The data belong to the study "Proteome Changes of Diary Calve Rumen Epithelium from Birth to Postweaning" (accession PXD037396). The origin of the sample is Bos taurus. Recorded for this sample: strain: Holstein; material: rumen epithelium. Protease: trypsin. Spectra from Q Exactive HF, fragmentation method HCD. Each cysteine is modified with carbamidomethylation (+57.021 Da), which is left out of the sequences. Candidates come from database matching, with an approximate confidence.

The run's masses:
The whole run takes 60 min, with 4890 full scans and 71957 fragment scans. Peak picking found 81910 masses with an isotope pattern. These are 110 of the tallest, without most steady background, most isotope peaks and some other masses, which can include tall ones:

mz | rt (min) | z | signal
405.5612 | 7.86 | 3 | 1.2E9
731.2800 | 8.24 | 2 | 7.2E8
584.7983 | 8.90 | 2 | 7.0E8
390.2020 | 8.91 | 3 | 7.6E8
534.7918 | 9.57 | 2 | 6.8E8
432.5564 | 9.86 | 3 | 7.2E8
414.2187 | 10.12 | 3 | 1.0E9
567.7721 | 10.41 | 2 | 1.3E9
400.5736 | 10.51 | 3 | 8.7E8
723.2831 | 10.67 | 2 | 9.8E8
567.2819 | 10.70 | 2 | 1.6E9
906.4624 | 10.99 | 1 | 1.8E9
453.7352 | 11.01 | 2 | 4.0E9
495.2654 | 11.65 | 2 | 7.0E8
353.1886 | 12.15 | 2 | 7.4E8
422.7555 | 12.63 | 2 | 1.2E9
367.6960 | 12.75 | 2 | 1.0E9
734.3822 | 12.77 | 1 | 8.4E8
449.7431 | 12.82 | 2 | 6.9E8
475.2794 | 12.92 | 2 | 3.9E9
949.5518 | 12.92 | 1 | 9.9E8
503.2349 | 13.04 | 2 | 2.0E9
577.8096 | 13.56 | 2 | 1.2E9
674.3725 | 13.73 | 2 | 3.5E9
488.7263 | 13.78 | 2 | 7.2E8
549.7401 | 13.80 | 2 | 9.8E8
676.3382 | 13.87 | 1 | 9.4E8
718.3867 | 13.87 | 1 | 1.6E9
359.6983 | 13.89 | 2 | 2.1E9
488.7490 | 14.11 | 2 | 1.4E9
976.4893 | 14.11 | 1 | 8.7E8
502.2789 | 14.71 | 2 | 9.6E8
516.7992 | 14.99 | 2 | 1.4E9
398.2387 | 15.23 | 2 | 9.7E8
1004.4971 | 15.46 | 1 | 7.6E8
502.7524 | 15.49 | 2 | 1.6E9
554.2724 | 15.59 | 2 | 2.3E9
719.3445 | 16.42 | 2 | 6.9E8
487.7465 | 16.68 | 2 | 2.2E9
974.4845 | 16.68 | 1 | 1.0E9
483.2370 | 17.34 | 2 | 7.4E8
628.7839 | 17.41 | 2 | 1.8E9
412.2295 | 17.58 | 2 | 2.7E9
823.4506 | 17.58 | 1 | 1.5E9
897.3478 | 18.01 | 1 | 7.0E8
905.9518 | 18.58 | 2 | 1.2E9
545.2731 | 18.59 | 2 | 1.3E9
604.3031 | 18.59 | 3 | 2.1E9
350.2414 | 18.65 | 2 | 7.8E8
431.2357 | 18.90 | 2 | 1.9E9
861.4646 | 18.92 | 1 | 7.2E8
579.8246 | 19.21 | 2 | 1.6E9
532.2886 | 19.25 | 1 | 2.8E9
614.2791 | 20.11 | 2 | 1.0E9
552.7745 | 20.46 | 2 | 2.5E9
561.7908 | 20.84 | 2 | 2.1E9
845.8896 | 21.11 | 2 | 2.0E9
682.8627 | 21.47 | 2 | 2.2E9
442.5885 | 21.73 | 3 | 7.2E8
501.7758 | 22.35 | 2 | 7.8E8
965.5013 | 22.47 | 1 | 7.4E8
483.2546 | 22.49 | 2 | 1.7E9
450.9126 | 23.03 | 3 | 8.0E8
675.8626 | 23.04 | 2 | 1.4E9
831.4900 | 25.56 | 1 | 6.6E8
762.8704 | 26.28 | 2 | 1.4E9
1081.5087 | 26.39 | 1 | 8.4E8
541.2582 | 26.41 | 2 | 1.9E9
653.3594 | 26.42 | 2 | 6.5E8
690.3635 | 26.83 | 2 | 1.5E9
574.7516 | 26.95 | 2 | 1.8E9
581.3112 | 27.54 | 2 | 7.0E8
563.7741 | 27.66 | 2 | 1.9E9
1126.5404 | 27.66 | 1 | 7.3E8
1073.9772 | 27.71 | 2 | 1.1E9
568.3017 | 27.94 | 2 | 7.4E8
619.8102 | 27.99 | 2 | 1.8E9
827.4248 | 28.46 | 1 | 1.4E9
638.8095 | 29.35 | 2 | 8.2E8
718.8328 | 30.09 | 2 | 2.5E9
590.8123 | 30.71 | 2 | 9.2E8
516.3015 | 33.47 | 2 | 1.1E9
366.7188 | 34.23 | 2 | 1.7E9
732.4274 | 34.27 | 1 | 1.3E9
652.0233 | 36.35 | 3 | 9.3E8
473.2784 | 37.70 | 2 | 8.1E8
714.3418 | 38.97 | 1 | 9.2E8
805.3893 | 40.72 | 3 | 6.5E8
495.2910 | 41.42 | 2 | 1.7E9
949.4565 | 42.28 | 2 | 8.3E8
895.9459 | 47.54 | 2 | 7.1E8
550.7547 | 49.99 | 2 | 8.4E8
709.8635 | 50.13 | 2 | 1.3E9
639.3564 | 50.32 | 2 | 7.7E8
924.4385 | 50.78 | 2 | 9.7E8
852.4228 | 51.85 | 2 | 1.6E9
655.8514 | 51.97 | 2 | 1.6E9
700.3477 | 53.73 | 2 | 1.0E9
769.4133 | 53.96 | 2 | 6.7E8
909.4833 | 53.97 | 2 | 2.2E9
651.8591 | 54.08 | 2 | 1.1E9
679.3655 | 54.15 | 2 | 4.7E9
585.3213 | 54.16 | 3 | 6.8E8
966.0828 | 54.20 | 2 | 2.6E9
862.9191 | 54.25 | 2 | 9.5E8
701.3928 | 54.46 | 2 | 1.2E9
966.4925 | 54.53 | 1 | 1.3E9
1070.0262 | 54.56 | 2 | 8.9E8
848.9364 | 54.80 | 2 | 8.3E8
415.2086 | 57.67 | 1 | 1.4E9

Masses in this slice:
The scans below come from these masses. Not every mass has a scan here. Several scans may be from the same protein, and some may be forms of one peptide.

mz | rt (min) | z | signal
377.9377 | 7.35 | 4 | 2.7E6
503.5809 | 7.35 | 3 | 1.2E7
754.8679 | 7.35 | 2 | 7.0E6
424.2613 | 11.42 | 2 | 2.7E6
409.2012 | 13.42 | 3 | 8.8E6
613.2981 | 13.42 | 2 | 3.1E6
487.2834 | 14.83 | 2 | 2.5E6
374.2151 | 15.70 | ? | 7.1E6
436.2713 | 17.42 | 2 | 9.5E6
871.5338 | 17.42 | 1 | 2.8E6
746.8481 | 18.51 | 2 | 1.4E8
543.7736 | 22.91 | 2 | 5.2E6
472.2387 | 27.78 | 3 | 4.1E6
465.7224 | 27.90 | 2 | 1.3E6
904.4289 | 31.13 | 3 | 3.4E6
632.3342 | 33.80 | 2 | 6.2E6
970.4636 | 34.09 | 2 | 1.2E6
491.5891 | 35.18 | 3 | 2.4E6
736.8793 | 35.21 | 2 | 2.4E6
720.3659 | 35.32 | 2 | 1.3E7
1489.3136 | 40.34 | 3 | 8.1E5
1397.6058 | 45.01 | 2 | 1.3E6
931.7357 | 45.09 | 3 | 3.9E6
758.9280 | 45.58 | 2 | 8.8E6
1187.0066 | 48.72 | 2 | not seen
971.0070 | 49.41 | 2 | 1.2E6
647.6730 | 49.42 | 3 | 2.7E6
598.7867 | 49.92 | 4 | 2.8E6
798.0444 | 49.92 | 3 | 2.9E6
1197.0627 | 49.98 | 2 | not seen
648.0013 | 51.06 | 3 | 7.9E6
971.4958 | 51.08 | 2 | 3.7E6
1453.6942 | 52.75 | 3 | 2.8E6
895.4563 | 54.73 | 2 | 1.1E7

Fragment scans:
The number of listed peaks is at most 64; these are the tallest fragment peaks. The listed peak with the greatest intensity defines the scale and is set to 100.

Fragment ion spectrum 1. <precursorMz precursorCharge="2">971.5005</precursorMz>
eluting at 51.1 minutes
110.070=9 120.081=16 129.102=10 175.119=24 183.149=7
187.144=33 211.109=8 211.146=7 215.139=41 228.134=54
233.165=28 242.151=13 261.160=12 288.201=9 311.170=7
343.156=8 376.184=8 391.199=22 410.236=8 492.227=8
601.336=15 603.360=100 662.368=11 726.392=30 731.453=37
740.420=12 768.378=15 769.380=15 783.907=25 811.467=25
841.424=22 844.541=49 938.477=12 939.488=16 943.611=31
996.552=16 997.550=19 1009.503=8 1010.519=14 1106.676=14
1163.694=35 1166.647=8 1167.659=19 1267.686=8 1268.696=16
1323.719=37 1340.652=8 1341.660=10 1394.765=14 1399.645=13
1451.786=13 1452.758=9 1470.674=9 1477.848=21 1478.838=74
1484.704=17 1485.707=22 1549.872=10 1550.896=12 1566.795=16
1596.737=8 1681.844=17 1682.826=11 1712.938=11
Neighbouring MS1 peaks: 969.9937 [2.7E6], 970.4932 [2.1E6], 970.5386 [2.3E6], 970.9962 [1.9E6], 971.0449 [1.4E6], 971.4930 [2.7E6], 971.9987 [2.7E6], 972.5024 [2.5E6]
Peaks accounted for:
- 175.119: y1 +R
- 288.201: y2 +L
- 603.360: y5 +PAF
- 731.453: y6 +K
- 844.541: y7 +L
- 943.611: y8 +V
- 1106.676: y9 +Y
- 1163.694: y10 +G
- 1323.719: y11 +C
- 662.368: y11++
- 1394.765: y12 +A
- 1451.786: y13 +G
- 726.392: y13++
- 1566.795: y14 +N[Deamidated]
- 783.907: y14++
- 1681.844: y15 +D
- 841.424: y15++
- 261.160: b2 +FL
- 376.184: b3 +D
- 233.165: a2
- 120.081: Imm-F
Proposed peptide: FLDN[Deamidated]GACGYVLKPAFLR
Conf.: firm

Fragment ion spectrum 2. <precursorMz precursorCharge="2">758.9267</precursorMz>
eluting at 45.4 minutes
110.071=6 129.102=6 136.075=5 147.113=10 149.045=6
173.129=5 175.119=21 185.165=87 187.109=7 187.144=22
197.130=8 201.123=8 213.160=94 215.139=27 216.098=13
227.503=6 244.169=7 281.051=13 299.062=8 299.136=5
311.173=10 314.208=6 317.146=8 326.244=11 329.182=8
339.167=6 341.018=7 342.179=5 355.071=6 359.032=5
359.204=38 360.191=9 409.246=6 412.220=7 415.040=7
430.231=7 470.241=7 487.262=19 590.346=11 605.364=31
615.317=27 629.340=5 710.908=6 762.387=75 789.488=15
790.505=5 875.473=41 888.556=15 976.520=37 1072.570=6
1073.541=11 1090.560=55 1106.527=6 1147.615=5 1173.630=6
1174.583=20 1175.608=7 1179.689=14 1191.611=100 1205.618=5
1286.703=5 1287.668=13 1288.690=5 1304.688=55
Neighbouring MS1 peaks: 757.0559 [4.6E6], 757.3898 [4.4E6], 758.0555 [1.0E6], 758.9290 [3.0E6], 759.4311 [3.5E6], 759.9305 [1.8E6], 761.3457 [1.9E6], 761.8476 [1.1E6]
Peaks accounted for:
- 175.119: y1 +R
- 359.204: y3 +PS
- 487.262: y4 +Q
- 615.317: y5 +Q
- 762.387: y6 +F
- 875.473: y7 +L
- 976.520: y8 +T
- 1090.560: y9 +N
- 1191.611: y10 +T
- 1304.688: y11 +I
- 213.160: b2 +LV
- 326.244: b3 +I
- 342.179: y3-NH3
- 470.241: y4-NH3
- 1073.541: y9-NH3
- 1174.583: y10-NH3
- 1287.668: y11-NH3
- 185.165: a2
- 187.144: internal IT-CO
- 197.130: internal IT-H2O
- 215.139: internal IT
- 216.098: internal TN
- 299.136: internal TNT-H2O
- 311.173: internal ITN-H2O
- 314.208: internal VIT
- 317.146: internal TNT
- 329.182: internal ITN
- 430.231: internal ITNT
Proposed peptide: LVITNTLFQQPSR
Conf.: firm

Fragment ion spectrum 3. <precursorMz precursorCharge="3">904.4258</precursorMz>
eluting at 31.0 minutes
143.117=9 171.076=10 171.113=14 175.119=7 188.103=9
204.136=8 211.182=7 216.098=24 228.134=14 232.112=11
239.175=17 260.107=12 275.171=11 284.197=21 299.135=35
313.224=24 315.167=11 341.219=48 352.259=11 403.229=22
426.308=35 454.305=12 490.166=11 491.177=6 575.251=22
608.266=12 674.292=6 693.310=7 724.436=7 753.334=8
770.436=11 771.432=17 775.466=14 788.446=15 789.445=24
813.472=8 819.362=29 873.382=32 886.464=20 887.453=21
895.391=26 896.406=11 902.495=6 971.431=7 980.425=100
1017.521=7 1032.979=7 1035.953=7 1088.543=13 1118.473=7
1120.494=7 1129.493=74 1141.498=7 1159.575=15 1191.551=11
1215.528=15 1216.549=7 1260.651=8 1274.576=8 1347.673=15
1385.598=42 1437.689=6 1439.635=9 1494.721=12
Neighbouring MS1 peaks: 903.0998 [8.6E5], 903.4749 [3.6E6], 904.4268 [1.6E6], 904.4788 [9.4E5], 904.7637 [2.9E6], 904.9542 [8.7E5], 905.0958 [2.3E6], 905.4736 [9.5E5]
Peaks accounted for:
- 204.136: y2 +GK
- 275.171: y3 +A
- 403.229: y5 +GA
- 819.362: y9
- 1118.473: y12 +P[Oxidation]GE
- 1215.528: y13 +P
- 608.266: y13++
- 1385.598: y15 +P[Oxidation]G
- 693.310: y15++
- 895.391: y19++
- 980.425: y21++ +P[Oxidation]G
- 1129.493: y24++ +P[Oxidation]GQ
- 171.113: b2 +GL
- 284.197: b3 +L
- 341.219: b4 +G
- 454.305: b5 +L
- 971.431: y21-H2O++
- 1035.953: y22-NH3++
- 1120.494: y24-H2O++
- 1274.576: b28-NH3++
- 143.117: a2
- 313.224: a4
- 426.308: a5
- 171.076: internal P[Oxidation]G
- 299.135: internal P[Oxidation]GQ
Proposed peptide: GLLGLP[Oxidation]GQP[Oxidation]GPP[Oxidation]GHP[Oxidation]GPP[Oxidation]GEP[Oxidation]GMDGAAGK
Conf.: speculative

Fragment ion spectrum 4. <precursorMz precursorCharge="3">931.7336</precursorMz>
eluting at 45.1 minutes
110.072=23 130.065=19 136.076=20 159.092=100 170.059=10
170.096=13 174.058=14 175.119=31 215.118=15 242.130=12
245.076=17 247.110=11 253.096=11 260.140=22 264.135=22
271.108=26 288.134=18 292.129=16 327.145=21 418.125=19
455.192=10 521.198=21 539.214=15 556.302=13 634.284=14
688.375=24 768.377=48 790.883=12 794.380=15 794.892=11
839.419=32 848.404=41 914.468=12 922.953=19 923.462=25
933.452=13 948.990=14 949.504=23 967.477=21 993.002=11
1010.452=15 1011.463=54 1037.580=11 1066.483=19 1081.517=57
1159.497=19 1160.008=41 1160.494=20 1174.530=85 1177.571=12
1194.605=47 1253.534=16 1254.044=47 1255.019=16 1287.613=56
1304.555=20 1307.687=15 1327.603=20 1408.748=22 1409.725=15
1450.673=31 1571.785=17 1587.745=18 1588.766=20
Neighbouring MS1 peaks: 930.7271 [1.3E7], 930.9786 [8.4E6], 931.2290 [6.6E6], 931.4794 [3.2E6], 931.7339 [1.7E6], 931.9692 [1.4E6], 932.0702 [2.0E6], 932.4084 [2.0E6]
Peaks accounted for:
- 175.119: y1 +R
- 688.375: y6
- 848.404: y7 +C
- 1011.463: y8 +Y
- 1174.530: y9 +Y
- 1287.613: y10 +I
- 1450.673: y11 +Y
- 1587.745: y12 +H
- 794.380: y12++
- 1066.483: y17++
- 1159.497: y19++ +GE
- 1253.534: y21++ +GM
- 288.134: b2 +WT
- 327.145: b3-H2O
- 260.140: a2
- 110.072: Imm-H
- 136.076: Imm-Y
- 159.092: Imm-W
- 1160.008: y19++ isotope
- 1254.044: y21++ isotope
Proposed peptide: WTGMGELNSDDHYIYYCGQQSLR
Conf.: firm

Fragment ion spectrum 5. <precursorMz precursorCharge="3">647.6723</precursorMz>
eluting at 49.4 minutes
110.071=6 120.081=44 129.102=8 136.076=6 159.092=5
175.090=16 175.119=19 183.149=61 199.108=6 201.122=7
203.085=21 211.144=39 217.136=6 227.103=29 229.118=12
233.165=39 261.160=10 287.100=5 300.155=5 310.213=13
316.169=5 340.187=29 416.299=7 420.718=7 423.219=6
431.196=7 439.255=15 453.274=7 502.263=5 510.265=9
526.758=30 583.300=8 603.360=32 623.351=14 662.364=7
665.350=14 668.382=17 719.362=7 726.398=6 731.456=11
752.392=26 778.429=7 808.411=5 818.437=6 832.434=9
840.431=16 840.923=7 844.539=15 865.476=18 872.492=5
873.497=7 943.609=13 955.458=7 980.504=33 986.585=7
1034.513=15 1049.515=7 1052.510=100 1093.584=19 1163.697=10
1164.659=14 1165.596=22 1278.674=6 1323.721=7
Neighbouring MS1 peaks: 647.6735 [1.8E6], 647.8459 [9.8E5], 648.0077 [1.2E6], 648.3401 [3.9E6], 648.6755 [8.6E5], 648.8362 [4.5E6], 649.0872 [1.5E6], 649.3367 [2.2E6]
Against scan 1, the neutral mass is about 0.99 Da lighter. Recurring here: that scan's y5, y6, y7, y8, y10, y11, y11++ and y13++. Shifted by that mass, divided by the ion's charge: that scan's y15++ to 840.923.
Peaks accounted for:
- 175.119: y1 +R
- 603.360: y5
- 731.456: y6 +K
- 844.539: y7 +L
- 943.609: y8 +V
- 1163.697: y10 +GY
- 1323.721: y11 +C
- 662.364: y11++
- 726.398: y13++ +GA
- 840.923: y15++ +DN
- 261.160: b2 +FL
- 233.165: a2
- 287.100: internal DNG
- 120.081: Imm-F
- 136.076: Imm-Y
Proposed peptide: FLDNGACGYVLKPAFLR
Conf.: firm
Probable co-eluting peptide: MALDIEIATYR/2 at m/z 648.34, with b2 203.085, b3 316.169, b4 431.196, y4 510.265, y5 623.351, y6 752.392, y7 865.476, y8 980.504, y9 1093.584

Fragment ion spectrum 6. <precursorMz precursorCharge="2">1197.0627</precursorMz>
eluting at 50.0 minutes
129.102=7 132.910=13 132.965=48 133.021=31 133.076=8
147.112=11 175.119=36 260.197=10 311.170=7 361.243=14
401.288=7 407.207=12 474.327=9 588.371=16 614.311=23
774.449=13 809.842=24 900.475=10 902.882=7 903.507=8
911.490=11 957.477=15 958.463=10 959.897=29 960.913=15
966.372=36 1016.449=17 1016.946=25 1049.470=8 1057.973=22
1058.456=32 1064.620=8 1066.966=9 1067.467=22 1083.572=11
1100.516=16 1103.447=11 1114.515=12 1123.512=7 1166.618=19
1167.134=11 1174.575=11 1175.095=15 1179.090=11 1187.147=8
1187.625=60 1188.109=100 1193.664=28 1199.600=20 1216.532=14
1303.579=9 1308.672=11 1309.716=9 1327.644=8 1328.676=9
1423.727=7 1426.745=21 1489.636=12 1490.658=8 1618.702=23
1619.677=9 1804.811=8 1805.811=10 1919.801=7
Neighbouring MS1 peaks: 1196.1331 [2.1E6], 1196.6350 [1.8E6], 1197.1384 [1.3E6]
Peaks accounted for:
- 147.112: y1 +K
- 260.197: y2 +I
- 361.243: y3 +T
- 474.327: y4 +L
- 588.371: y5 +N
- 774.449: y6 +W
- 903.507: y7 +E
- 1426.745: y11
- 957.477: y15++
- 966.372: b8
- 1103.447: b9 +H
- 1216.532: b10 +L
- 1489.636: b12 +SW
- 1618.702: b13 +E
- 809.842: b13++
- 902.882: b14++ +W
- 959.897: b15++ +N
- 1016.449: b16++ +L
- 1066.966: b17++ +T
- 1123.512: b18++ +I
- 129.102: y1-H2O
- 1057.973: b17-H2O++
- 1058.456: b17-NH3++
- 1114.515: b18-H2O++
- 1016.946: b16++ isotope
- 1067.467: b17++ isotope
Proposed peptide: FTDDDRTDHLSWEWNLTIK as its M+1 isotope
Conf.: firm

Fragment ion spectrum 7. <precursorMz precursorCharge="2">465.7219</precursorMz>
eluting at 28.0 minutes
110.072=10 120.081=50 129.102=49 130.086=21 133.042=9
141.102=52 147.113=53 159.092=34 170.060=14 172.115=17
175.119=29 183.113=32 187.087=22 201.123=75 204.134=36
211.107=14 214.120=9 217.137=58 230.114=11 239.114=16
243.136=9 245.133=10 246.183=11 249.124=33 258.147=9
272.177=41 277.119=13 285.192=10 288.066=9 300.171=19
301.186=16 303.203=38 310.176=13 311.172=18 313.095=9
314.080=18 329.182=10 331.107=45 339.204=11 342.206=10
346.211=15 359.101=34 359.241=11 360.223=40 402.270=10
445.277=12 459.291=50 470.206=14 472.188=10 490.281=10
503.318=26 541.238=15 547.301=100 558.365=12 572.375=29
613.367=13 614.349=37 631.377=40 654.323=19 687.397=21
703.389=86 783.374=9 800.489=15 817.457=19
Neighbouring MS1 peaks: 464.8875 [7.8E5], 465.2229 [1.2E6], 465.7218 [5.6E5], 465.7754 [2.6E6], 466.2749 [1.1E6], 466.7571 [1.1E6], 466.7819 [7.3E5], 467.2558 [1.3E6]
Peaks accounted for:
- 147.113: y1 +K
- 310.176: y2 +Y
- 470.206: y3 +C
- 541.238: y4 +A
- 654.323: y5 +I
- 783.374: y6 +E
- 277.119: b2 +FE
- 129.102: y1-H2O
- 130.086: y1-NH3
- 249.124: a2
- 120.081: Imm-F
- 133.042: Imm-C(cam)
Proposed peptide: FEIACYK
Conf.: good
Probable co-eluting peptide: EVGVGMALR/2 at m/z 466.25, with y1 175.119, y3 359.241, y4 490.281, y5 547.301, y7 703.389

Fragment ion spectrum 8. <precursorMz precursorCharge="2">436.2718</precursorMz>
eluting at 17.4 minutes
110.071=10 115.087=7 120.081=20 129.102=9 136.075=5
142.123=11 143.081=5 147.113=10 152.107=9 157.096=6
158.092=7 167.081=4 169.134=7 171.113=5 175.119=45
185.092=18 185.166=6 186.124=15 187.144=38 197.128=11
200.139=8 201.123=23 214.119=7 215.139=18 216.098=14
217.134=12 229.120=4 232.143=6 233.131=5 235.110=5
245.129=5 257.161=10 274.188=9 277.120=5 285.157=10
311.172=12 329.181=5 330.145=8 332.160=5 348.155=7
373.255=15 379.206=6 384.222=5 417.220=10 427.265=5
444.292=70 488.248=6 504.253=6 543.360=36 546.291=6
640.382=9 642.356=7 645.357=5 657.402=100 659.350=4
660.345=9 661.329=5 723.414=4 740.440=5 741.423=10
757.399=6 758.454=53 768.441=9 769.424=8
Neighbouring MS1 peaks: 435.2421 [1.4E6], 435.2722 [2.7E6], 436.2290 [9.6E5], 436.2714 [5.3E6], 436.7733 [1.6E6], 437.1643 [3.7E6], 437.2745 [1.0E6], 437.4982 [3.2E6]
Peaks accounted for:
- 175.119: y1 +R
- 274.188: y2 +V
- 373.255: y3 +V
- 444.292: y4 +A
- 543.360: y5 +V
- 657.402: y6 +N
- 758.454: y7 +T
- 215.139: b2 +LT
- 329.181: b3 +N
- 158.092: y1-NH3
- 257.161: y2-NH3
- 640.382: y6-NH3
- 740.440: y7-H2O
- 741.423: y7-NH3
- 197.128: b2-H2O
- 311.172: b3-H2O
- 187.144: a2
- 427.265: p-H2O++
- 171.113: internal VA
- 186.124: internal NV-CO
- 214.119: internal NV
- 216.098: internal TN
- 285.157: internal NVA
- 384.222: internal NVAV
Proposed peptide: LTNVAVVR
Conf.: firm

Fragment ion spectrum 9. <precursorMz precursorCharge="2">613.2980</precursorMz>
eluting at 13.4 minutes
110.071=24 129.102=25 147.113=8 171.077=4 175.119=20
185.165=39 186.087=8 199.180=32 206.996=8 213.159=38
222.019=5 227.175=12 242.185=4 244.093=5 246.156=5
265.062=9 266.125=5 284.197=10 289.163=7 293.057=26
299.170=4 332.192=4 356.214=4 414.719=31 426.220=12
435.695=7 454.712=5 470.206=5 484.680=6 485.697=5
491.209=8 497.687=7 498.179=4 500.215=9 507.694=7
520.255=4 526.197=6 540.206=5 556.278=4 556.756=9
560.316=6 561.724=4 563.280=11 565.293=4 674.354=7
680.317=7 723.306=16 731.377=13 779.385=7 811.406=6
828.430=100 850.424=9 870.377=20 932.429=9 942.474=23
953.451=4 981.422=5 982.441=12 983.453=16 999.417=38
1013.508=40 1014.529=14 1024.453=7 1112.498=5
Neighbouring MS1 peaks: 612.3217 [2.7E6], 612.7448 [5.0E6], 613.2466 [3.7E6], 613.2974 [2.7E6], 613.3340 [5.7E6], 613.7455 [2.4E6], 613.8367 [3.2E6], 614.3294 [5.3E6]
Peaks accounted for:
- 175.119: y1 +R
- 289.163: y2 +N
- 426.220: y3 +H
- 563.280: y4 +H
- 723.306: y5 +C
- 870.377: y6 +F
- 435.695: y6++
- 999.417: y7 +E
- 500.215: y7++
- 1112.498: y8 +I
- 556.756: y8++
- 227.175: b2 +LI
- 356.214: b3 +E
- 491.209: y7-H2O++
- 199.180: a2
- 110.071: Imm-H
Proposed peptide: LIEFCHHNR
Conf.: firm
Probable co-eluting peptide: VLANPGNSQVAR/2 at m/z 613.33, with b2 213.159, y2 246.156, b3 284.197, y5 560.316, y6 674.354, y7 731.377, y8 828.430, y9 942.474, y10 1013.508

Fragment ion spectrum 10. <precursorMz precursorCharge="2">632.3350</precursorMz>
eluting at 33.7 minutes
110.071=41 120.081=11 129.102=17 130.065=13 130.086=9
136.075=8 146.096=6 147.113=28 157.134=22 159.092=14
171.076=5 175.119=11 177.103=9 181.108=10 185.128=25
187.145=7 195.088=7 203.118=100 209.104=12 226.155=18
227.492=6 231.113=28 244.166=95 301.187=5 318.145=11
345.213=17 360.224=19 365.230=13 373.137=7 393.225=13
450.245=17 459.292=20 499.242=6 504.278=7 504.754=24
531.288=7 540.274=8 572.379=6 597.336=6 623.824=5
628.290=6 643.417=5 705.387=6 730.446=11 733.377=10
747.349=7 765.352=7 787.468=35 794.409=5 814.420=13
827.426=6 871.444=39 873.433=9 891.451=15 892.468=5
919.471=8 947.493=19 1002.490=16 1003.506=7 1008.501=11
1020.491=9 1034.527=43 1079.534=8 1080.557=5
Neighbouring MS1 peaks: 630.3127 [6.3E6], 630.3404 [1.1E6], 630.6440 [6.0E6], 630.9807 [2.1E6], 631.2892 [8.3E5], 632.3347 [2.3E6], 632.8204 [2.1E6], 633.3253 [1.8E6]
Peaks accounted for:
- 147.113: y1 +K
- 244.166: y2 +P
- 345.213: y3 +T
- 531.288: y4 +W
- 814.420: y6 +PW
- 871.444: y7 +G
- 1008.501: y8 +H
- 504.754: y8++
- 1079.534: y9 +A
- 540.274: y9++
- 185.128: b2 +AL
- 393.225: b4 +AH
- 450.245: b5 +G
- 733.377: b7 +PW
- 919.471: b8 +W
- 1020.491: b9 +T
- 129.102: y1-H2O
- 130.086: y1-NH3
- 226.155: y2-H2O
- 1002.490: b9-H2O
- 157.134: a2
- 365.230: a4
- 623.824: p-NH3++
- 181.108: internal AH-CO
- 195.088: internal HG
- 209.104: internal AH
- 110.071: Imm-H
- 159.092: Imm-W
Proposed peptide: ALAHGPWWTPK
Conf.: firm

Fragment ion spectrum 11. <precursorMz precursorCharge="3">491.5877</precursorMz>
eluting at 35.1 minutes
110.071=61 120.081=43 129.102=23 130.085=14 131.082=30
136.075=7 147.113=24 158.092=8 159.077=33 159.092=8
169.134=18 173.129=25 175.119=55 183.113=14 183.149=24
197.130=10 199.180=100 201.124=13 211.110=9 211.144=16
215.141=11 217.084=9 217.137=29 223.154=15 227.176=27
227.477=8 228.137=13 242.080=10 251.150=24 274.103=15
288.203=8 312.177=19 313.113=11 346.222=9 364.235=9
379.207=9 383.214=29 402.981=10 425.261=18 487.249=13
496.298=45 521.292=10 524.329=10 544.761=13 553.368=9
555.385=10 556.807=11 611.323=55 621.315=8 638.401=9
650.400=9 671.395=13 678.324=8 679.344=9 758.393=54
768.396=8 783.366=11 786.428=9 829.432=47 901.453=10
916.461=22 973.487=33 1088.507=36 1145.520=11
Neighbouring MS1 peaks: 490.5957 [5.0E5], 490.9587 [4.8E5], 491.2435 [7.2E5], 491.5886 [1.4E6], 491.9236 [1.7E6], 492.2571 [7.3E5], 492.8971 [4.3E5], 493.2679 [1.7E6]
Peaks accounted for:
- 175.119: y1 +R
- 312.177: y2 +H
- 383.214: y3 +A
- 496.298: y4 +L
- 611.323: y5 +D
- 758.393: y6 +F
- 829.432: y7 +A
- 916.461: y8 +S
- 973.487: y9 +G
- 487.249: y9++
- 1088.507: y10 +D
- 544.761: y10++
- 227.176: b2 +LL
- 158.092: y1-NH3
- 199.180: a2
- 131.082: internal SA-CO
- 159.077: internal SA
- 173.129: internal LS-CO
- 183.113: internal LS-H2O
- 201.124: internal LS
- 274.103: internal SAD
- 110.071: Imm-H
- 120.081: Imm-F
Proposed peptide: LLSADGSAFDLAHR
Conf.: firm

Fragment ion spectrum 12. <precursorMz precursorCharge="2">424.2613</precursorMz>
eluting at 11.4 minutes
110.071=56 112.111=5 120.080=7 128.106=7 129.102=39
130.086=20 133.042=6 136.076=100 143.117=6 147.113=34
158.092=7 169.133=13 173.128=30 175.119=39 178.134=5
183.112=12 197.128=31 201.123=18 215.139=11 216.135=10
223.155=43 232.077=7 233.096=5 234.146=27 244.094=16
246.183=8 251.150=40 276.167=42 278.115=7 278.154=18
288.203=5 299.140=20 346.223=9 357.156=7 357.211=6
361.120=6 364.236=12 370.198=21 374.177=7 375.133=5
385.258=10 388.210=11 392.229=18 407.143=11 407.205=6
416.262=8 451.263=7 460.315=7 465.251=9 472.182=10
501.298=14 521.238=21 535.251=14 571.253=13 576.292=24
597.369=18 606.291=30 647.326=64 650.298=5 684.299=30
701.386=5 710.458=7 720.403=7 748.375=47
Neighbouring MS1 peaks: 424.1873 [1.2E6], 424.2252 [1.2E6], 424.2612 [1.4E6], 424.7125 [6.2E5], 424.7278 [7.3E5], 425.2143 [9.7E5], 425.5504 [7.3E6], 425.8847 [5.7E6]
Peaks accounted for:
- 147.113: y1 +K
- 234.146: y2 +S
- 460.315: y4 +LL
- 597.369: y5 +H
- 710.458: y6 +I
- 251.150: b2 +HI
- 388.210: b3 +H
- 501.298: b4 +L
- 129.102: y1-H2O
- 130.086: y1-NH3
- 216.135: y2-H2O
- 370.198: b3-H2O
- 223.155: a2
- 364.236: internal IHL
- 110.071: Imm-H
Proposed peptide: HIHLLSK
Conf.: firm

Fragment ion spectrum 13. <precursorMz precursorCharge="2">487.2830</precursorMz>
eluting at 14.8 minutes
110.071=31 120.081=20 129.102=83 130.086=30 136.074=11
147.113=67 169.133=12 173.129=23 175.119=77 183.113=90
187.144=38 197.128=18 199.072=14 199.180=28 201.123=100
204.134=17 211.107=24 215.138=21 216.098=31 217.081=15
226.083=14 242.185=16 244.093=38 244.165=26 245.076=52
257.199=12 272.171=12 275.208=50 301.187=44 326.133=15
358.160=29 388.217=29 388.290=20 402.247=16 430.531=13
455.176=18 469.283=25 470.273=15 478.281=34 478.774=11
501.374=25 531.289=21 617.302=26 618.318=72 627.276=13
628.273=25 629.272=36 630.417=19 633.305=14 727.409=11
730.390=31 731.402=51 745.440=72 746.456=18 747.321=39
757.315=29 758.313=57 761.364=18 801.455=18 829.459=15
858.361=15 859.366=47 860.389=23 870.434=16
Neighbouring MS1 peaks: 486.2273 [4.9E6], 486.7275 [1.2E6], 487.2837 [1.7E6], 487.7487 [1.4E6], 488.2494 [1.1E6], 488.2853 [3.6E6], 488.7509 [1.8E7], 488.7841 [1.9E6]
Peaks accounted for:
- 147.113: y1 +K
- 275.208: y2 +K
- 388.290: y3 +I
- 501.374: y4 +L
- 630.417: y5 +E
- 745.440: y6 +D
- 129.102: y1-H2O
- 130.086: y1-NH3
- 211.107: b2-H2O
- 326.133: b3-H2O
- 455.176: b4-H2O
- 201.123: a2
- 478.281: p-H2O++
- 478.774: p-NH3++
- 358.160: internal DEL
Proposed peptide: EVDELIKK
Conf.: firm

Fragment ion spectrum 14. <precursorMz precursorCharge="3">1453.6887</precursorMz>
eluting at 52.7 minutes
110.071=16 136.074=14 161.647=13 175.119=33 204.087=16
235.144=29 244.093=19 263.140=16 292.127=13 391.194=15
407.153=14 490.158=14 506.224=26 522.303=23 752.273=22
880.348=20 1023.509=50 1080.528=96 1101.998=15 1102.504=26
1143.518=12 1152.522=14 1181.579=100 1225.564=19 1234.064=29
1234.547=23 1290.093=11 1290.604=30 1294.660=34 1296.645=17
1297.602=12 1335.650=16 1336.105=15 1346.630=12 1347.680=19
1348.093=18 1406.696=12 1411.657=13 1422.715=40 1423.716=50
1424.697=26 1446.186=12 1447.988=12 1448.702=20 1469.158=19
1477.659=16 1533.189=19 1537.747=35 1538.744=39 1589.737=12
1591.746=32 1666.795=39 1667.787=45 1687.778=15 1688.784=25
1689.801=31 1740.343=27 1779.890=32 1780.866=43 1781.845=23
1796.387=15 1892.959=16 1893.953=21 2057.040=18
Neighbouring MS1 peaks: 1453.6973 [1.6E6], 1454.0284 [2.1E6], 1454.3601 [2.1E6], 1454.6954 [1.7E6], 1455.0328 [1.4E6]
Peaks accounted for:
- 175.119: y1 +R
- 522.303: y4 +AYI
- 1023.509: y9
- 1080.528: y10 +G
- 1181.579: y11 +T
- 1294.660: y12 +L
- 1422.715: y13 +Q
- 1537.747: y14 +D
- 1666.795: y15 +E
- 1779.890: y16 +L
- 1892.959: y17 +L
- 1335.650: y24++
- 1591.746: y28++
- 1740.343: y31++ +PLS
- 263.140: b2 +VY
- 391.194: b3 +Q
- 506.224: b4 +D
- 880.348: b7 +MDQ
- 1477.659: b12
- 1689.801: b14 +LV
- 1101.998: b19++
- 1152.522: b20++ +T
- 1234.064: b21++ +Y
- 1290.604: b22++ +L
- 1411.657: b24++ +LE
- 1469.158: b25++ +D
- 1533.189: b26++ +Q
- 1589.737: b27++ +L
- 1143.518: b20-H2O++
- 235.144: a2
- 1447.988: p-NH3+++
- 244.093: internal QD
- 292.127: internal YQ
- 407.153: internal YQD
- 490.158: internal QDMD
- 110.071: Imm-H
- 136.074: Imm-Y
- 1102.504: b19++ isotope
- 1423.716: y13 isotope
- 1538.744: y14 isotope
- 1667.787: y15 isotope
- 1893.953: y17 isotope
Proposed peptide: VYQDMDQPLSHYLVSSSHN[Deamidated]TYLLEDQLTGPSSTEAYIR
Conf.: good

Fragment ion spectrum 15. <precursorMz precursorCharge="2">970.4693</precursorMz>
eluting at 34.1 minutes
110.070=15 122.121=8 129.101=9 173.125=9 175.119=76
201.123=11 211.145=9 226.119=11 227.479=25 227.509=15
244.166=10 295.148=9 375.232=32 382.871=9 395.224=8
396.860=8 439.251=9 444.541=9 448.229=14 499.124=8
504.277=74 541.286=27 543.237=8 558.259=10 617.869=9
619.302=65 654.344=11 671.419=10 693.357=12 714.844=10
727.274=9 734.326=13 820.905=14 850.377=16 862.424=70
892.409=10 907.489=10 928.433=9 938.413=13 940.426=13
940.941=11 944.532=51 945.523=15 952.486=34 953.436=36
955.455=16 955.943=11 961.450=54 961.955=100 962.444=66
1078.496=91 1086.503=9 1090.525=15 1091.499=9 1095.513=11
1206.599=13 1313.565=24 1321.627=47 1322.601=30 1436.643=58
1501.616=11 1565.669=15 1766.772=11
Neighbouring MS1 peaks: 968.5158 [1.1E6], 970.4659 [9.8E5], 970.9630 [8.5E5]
Peaks accounted for:
- 175.119: y1 +R
- 375.232: y3 +SL
- 504.277: y4 +E
- 619.302: y5 +D
- 734.326: y6 +D
- 862.424: y7 +K
- 1090.525: y9 +LD
- 201.123: b2 +SI
- 850.377: b7
- 1078.496: b9 +LD
- 1206.599: b10 +K
- 1321.627: b11 +D
- 1436.643: b12 +D
- 1565.669: b13 +E
- 173.125: a2
- 961.450: p-H2O++
- 961.955: p-NH3++
Proposed peptide: SIQEIQELDKDDESLR plus a sodium ion in place of a proton (+21.982 Da), site not determined
Conf.: good

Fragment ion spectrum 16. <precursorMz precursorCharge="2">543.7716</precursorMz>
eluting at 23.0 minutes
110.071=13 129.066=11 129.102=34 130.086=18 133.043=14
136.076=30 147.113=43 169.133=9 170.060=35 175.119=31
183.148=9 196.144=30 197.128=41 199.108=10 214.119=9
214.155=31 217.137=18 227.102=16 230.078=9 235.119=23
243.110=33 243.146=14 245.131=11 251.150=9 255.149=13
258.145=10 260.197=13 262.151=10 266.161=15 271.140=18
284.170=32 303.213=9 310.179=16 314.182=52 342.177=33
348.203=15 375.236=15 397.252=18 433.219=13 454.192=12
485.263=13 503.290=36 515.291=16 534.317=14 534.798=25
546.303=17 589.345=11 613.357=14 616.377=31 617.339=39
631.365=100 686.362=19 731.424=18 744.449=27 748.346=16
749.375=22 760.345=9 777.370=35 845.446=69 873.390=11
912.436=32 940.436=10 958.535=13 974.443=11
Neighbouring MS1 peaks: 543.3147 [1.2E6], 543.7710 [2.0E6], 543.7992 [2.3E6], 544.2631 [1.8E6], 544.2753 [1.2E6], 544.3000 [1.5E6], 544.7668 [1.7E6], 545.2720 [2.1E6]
Against scan 7, the neutral mass is about 156.10 Da heavier. Shared peaks include that scan's y1 and y2. Shifted by that mass: that scan's b2 to 433.219 (b3 here).
Peaks accounted for:
- 147.113: y1 +K
- 310.179: y2 +Y
- 433.219: b3 +RFE
- 546.303: b4 +I
- 617.339: b5 +A
- 777.370: b6 +C
- 940.436: b7 +Y
- 129.102: y1-H2O
- 130.086: y1-NH3
- 912.436: y7-H2O
- 760.345: b6-NH3
- 589.345: a5
- 749.375: a6
- 133.043: Imm-C(cam)
- 136.076: Imm-Y
Proposed peptide: RFEIACYK
Conf.: firm

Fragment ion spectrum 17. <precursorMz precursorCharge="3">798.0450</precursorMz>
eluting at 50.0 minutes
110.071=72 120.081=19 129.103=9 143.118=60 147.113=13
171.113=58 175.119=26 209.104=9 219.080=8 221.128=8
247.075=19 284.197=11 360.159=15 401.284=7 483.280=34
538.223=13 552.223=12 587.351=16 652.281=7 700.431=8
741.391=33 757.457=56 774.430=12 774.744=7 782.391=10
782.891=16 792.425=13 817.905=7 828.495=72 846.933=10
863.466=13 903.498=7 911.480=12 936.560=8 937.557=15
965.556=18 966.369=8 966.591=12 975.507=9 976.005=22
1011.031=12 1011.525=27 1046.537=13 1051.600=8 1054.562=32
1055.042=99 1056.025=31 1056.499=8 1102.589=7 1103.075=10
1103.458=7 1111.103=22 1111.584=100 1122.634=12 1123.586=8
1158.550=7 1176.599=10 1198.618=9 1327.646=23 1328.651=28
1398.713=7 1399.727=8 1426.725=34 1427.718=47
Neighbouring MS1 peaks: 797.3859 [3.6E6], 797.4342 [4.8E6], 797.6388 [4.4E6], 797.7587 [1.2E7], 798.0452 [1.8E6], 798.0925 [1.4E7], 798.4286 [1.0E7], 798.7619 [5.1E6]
Peaks accounted for:
- 147.113: y1 +K
- 903.498: y7
- 1176.599: y9 +SW
- 1426.725: y11 +HL
- 966.369: b8
- 1103.458: b9 +H
- 552.223: b9++
- 652.281: b11++ +LS
- 129.103: y1-H2O
- 221.128: a2
- 110.071: Imm-H
- 120.081: Imm-F
- 1427.718: y11 isotope
Proposed peptide: FTDDDRTDHLSWEWNLTIK
Conf.: good
Probable co-eluting peptide: AVLSAEQLRDDEVHAGLGELLR/3 at m/z 797.76, with b2 171.113, y1 175.119, b3 284.197, y3 401.284, y5 587.351, y6 700.431, y7 757.457, y8 828.495, y9 965.556, b12 1327.646

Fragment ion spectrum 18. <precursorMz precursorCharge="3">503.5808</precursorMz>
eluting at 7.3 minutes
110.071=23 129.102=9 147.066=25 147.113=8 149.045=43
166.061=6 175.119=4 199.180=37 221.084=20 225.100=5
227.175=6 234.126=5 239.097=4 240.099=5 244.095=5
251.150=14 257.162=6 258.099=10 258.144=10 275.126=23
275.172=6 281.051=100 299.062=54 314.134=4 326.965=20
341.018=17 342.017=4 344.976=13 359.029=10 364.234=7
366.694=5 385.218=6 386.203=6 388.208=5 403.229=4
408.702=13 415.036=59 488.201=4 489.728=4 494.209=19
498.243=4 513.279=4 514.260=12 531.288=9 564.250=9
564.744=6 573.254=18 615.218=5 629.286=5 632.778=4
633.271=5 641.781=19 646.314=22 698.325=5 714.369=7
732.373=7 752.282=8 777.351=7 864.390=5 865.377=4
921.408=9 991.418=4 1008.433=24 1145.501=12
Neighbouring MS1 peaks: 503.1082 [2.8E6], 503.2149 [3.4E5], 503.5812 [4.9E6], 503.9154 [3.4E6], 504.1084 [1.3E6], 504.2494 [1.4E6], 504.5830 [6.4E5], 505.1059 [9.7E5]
Peaks accounted for:
- 147.113: y1 +K
- 275.172: y2 +Q
- 403.229: y3 +Q
- 531.288: y4 +Q
- 646.314: y5 +D
- 777.351: y6 +M
- 864.390: y7 +S
- 921.408: y8 +G
- 1008.433: y9 +S
- 1145.501: y10 +H
- 573.254: y10++
- 641.781: y11++ +H
- 698.325: y12++ +I
- 227.175: b2 +II
- 364.234: b3 +H
- 251.150: b4++ +H
- 732.373: b7 +SGS
- 366.694: b7++
- 489.728: b9++ +MD
- 129.102: y1-H2O
- 257.162: y2-H2O
- 258.144: y2-NH3
- 385.218: y3-H2O
- 386.203: y3-NH3
- 513.279: y4-H2O
- 514.260: y4-NH3
- 629.286: y5-NH3
- 991.418: y9-NH3
- 564.250: y10-H2O++
- 564.744: y10-NH3++
- 632.778: y11-H2O++
- 633.271: y11-NH3++
- 714.369: b7-H2O
- 199.180: a2
- 388.208: internal IHH
- 110.071: Imm-H
Proposed peptide: IIHHSGSMDQQQK
Conf.: firm

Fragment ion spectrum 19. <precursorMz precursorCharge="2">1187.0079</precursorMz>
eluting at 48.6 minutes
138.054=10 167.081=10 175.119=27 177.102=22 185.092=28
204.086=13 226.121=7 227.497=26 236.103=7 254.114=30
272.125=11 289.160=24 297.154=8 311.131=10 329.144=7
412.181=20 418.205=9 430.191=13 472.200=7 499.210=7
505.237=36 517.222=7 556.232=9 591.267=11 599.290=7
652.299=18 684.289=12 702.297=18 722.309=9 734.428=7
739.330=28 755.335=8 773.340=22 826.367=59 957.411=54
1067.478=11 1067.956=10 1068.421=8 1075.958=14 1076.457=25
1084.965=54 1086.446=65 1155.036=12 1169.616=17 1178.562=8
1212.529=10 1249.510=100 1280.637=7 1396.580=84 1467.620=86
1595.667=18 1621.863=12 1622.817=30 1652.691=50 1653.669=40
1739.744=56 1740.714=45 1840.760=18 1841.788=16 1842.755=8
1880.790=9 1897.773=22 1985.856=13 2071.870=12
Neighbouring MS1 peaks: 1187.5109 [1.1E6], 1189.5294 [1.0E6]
Peaks accounted for:
- 175.119: y1 +R
- 289.160: y2 +N
- 418.205: y3 +E
- 505.237: y4 +S
- 652.299: y5 +F
- 739.330: y6 +S
- 826.367: y7 +S
- 957.411: y8 +M
- 1086.446: y9 +E
- 1249.510: y10 +Y
- 1396.580: y11 +F
- 1467.620: y12 +A
- 1595.667: y13 +Q
- 1652.691: y14 +G
- 1739.744: y15 +S
- 1840.760: y16 +T
- 1897.773: y17 +G
- 2071.870: y19 +SS
- 1084.965: y20++ +P
- 722.309: y6-NH3
- 1068.421: y9-H2O
- 1880.790: y17-NH3
- 1075.958: y20-H2O++
- 1076.457: y20-NH3++
- 177.102: a2
- 167.081: internal PS-H2O
- 185.092: internal PS
- 254.114: internal PSS-H2O
- 272.125: internal PSS
- 329.144: internal PSSG
- 430.191: internal PSSGT
- 517.222: internal PSSGTS
Proposed peptide: GFPSSGTSGQAFYEMSSFSENR
Conf.: firm

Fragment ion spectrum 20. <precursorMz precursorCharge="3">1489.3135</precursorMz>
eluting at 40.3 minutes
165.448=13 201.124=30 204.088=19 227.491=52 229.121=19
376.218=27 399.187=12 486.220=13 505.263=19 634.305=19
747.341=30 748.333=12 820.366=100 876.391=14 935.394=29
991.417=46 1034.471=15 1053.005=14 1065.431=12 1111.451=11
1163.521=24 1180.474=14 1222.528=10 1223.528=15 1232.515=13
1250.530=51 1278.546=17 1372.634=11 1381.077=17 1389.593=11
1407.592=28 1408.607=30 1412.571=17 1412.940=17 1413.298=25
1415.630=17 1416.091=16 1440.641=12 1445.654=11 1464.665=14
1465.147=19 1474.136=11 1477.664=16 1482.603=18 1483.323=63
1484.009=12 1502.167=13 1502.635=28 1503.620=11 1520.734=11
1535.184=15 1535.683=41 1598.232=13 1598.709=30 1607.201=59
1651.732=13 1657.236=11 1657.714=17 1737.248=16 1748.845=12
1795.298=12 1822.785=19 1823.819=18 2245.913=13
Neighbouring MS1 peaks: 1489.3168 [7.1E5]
Peaks accounted for:
- 376.218: y3 +TQK
- 505.263: y4 +E
- 634.305: y5 +E
- 820.366: y7 +GE
- 935.394: y8 +D
- 1034.471: y9 +V
- 1163.521: y10 +E
- 1278.546: y11 +D
- 1407.592: y12 +E
- 1535.683: y13 +K
- 1053.005: y18++
- 1381.077: y23++
- 1474.136: y25++ +GE
- 1502.635: y26++ +G
- 1657.236: y29++ +VPL
- 1737.248: y30++ +C
- 229.121: b2 +DI
- 747.341: b7
- 876.391: b8 +E
- 991.417: b9 +D
- 1250.530: b11 +CV
- 1065.431: b19++
- 1180.474: b21++ +DD
- 1465.147: b26++
- 1822.785: b32++
- 1389.593: y12-H2O
- 1223.528: y21-H2O++
- 1598.709: y28-H2O++
- 399.187: b4-H2O
- 486.220: b5-H2O
- 1232.515: b11-H2O
- 201.124: a2
- 1222.528: a11
- 1408.607: y12 isotope
Proposed peptide: DISTSKDEDCVPLGGECHEDDIN[Deamidated]ELVKEDEVDGEEETQK as its M+2 isotope
Conf.: good
Close rivals: DISTSKDEDCVPLGGECHEDDINELVKEDEVDGEEETQK as its M+3 isotope [speculative]
A deamidated peptide is hard to tell from a heavier isotope of the unmodified one.

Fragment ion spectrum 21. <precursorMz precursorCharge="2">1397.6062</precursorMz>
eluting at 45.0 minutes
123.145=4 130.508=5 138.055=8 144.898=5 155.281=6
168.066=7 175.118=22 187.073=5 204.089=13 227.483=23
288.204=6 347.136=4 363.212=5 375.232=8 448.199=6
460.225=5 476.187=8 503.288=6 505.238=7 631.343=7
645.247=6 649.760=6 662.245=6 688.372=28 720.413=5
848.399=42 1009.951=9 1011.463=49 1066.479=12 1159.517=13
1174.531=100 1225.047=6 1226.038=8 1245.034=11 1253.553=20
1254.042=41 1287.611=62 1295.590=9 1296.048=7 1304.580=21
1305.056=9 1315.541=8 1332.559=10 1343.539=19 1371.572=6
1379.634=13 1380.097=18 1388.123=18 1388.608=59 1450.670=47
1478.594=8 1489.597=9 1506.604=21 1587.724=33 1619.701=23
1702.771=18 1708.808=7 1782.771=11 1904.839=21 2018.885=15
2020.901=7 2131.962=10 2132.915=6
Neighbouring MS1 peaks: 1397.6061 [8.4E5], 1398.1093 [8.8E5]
Peaks accounted for:
- 175.118: y1 +R
- 288.204: y2 +L
- 375.232: y3 +S
- 503.288: y4 +Q
- 631.343: y5 +Q
- 688.372: y6 +G
- 848.399: y7 +C
- 1011.463: y8 +Y
- 1174.531: y9 +Y
- 1287.611: y10 +I
- 1450.670: y11 +Y
- 1587.724: y12 +H
- 1702.771: y13 +D
- 1904.839: y15 +SD
- 2018.885: y16 +N
- 1009.951: y16++
- 2131.962: y17 +L
- 1066.479: y17++
- 1159.517: y19++ +GE
- 1225.047: y20++ +M
- 1253.553: y21++ +G
- 1343.539: b12
- 1506.604: b13 +Y
- 1619.701: b14 +I
- 1782.771: b15 +Y
- 1245.034: y21-NH3++
- 1489.597: b13-NH3
- 1315.541: a12
- 1388.123: p-H2O++
- 1388.608: p-NH3++
- 187.073: internal GE
Proposed peptide: WTGMGELNSDDHYIYYCGQQSLR as its M+1 isotope
Conf.: firm

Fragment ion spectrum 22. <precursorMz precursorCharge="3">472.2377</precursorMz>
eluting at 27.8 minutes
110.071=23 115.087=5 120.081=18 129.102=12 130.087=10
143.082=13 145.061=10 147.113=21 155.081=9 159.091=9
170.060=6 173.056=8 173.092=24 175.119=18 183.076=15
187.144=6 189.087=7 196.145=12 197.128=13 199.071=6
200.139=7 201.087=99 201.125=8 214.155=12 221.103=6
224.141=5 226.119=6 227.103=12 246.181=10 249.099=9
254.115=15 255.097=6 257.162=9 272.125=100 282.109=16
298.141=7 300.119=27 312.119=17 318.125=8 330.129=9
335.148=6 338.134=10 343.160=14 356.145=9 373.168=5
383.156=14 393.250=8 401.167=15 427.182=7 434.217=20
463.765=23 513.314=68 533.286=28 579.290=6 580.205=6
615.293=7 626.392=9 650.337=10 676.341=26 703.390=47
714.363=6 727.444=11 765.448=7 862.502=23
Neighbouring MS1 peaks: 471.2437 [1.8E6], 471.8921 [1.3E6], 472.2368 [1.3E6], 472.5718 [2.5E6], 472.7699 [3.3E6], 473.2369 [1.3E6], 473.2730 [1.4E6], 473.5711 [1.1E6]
Peaks accounted for:
- 147.113: y1 +K
- 246.181: y2 +V
- 393.250: y3 +F
- 197.128: y3++
- 765.448: y7
- 862.502: y8 +P
- 650.337: y12++
- 173.056: b2 +N[Deamidated]G
- 129.102: y1-H2O
- 130.087: y1-NH3
- 145.061: a2
- 110.071: Imm-H
- 120.081: Imm-F
Proposed peptide: N[Deamidated]GDQHPSATLFVK
Conf.: good

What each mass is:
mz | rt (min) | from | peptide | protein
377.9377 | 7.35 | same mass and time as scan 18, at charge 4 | IIHHSGSMDQQQK | PLCD1
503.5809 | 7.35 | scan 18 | IIHHSGSMDQQQK | PLCD1
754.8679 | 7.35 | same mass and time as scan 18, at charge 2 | IIHHSGSMDQQQK | PLCD1
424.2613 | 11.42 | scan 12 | HIHLLSK | PLCD1 (or a close relative)
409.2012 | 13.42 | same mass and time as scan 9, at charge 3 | LIEFCHHNR | CFDP2
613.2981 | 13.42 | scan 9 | LIEFCHHNR | CFDP2
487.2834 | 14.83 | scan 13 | EVDELIKK | SBDS
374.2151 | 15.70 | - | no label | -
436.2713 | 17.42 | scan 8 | LTNVAVVR | SBDS
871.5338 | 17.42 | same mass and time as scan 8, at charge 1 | LTNVAVVR | SBDS
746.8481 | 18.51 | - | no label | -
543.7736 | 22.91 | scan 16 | RFEIACYK | SBDS
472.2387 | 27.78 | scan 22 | N[Deamidated]GDQHPSATLFVK | PLCD1
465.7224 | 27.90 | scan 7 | FEIACYK | SBDS
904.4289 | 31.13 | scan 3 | GLLGLP[Oxidation]GQP[Oxidation]GPP[Oxidation]GHP[Oxidation]GPP[Oxidation]GEP[Oxidation]GMDGAAGK (only a guess) | COL16A1, if the peptide is right
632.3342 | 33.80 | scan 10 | ALAHGPWWTPK | PLCD1
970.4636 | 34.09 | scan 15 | SIQEIQELDKDDESLR with a sodium ion in place of a proton (+21.982 Da); the site is not settled | ARHGDIA
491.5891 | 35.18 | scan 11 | LLSADGSAFDLAHR | PLCD1
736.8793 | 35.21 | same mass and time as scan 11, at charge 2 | LLSADGSAFDLAHR | PLCD1
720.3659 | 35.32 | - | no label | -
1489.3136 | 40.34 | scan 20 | DISTSKDEDCVPLGGECHEDDIN[Deamidated]ELVKEDEVDGEEETQK as its M+2 isotope | CFDP2
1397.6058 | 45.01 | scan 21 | WTGMGELNSDDHYIYYCGQQSLR as its M+1 isotope | CFDP2
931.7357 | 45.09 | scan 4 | WTGMGELNSDDHYIYYCGQQSLR | CFDP2
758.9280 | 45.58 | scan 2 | LVITNTLFQQPSR | CFDP2
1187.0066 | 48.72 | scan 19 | GFPSSGTSGQAFYEMSSFSENR | PLCD1
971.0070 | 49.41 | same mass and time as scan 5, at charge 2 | FLDNGACGYVLKPAFLR | PLCD1
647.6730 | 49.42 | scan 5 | FLDNGACGYVLKPAFLR | PLCD1
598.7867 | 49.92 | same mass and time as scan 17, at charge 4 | FTDDDRTDHLSWEWNLTIK | ARHGDIA
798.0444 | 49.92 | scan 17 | FTDDDRTDHLSWEWNLTIK | ARHGDIA
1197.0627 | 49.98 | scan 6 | FTDDDRTDHLSWEWNLTIK as its M+1 isotope | ARHGDIA
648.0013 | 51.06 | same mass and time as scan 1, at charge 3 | FLDN[Deamidated]GACGYVLKPAFLR | PLCD1
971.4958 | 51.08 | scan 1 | FLDN[Deamidated]GACGYVLKPAFLR | PLCD1
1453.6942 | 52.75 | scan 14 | VYQDMDQPLSHYLVSSSHN[Deamidated]TYLLEDQLTGPSSTEAYIR | PLCD1
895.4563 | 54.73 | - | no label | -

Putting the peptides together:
- Scans 1, 5, 10, 11, 12, 14, 18, 19 and 22: 8 peptides of 1-phosphatidylinositol 4,5-bisphosphate phosphodiesterase delta-1 (PLCD1, P10895). These scans cover residues 128-140, 279-292, 294-331, 506-527, 593-609, 619-629 and 732-751 of its 756 residues. 1 of the peptides could also come from a close relative.
- Scans 2, 4, 9, 20 and 21: 4 peptides of Craniofacial development protein 2 (CFDP2, O02751). These scans cover residues 8-46, 280-302 and 411-432 of its 592 residues.
- Scans 6, 15 and 17: 2 peptides of Rho GDP-dissociation inhibitor 1 (ARHGDIA, P19803). These scans cover residues 34-49 and 181-199 of its 204 residues.
- Scans 7, 8, 13 and 16: 4 peptides of Ribosome maturation protein SBDS (SBDS, Q3SWZ6). These scans cover residues 12-19, 26-33 and 219-226 of its 250 residues.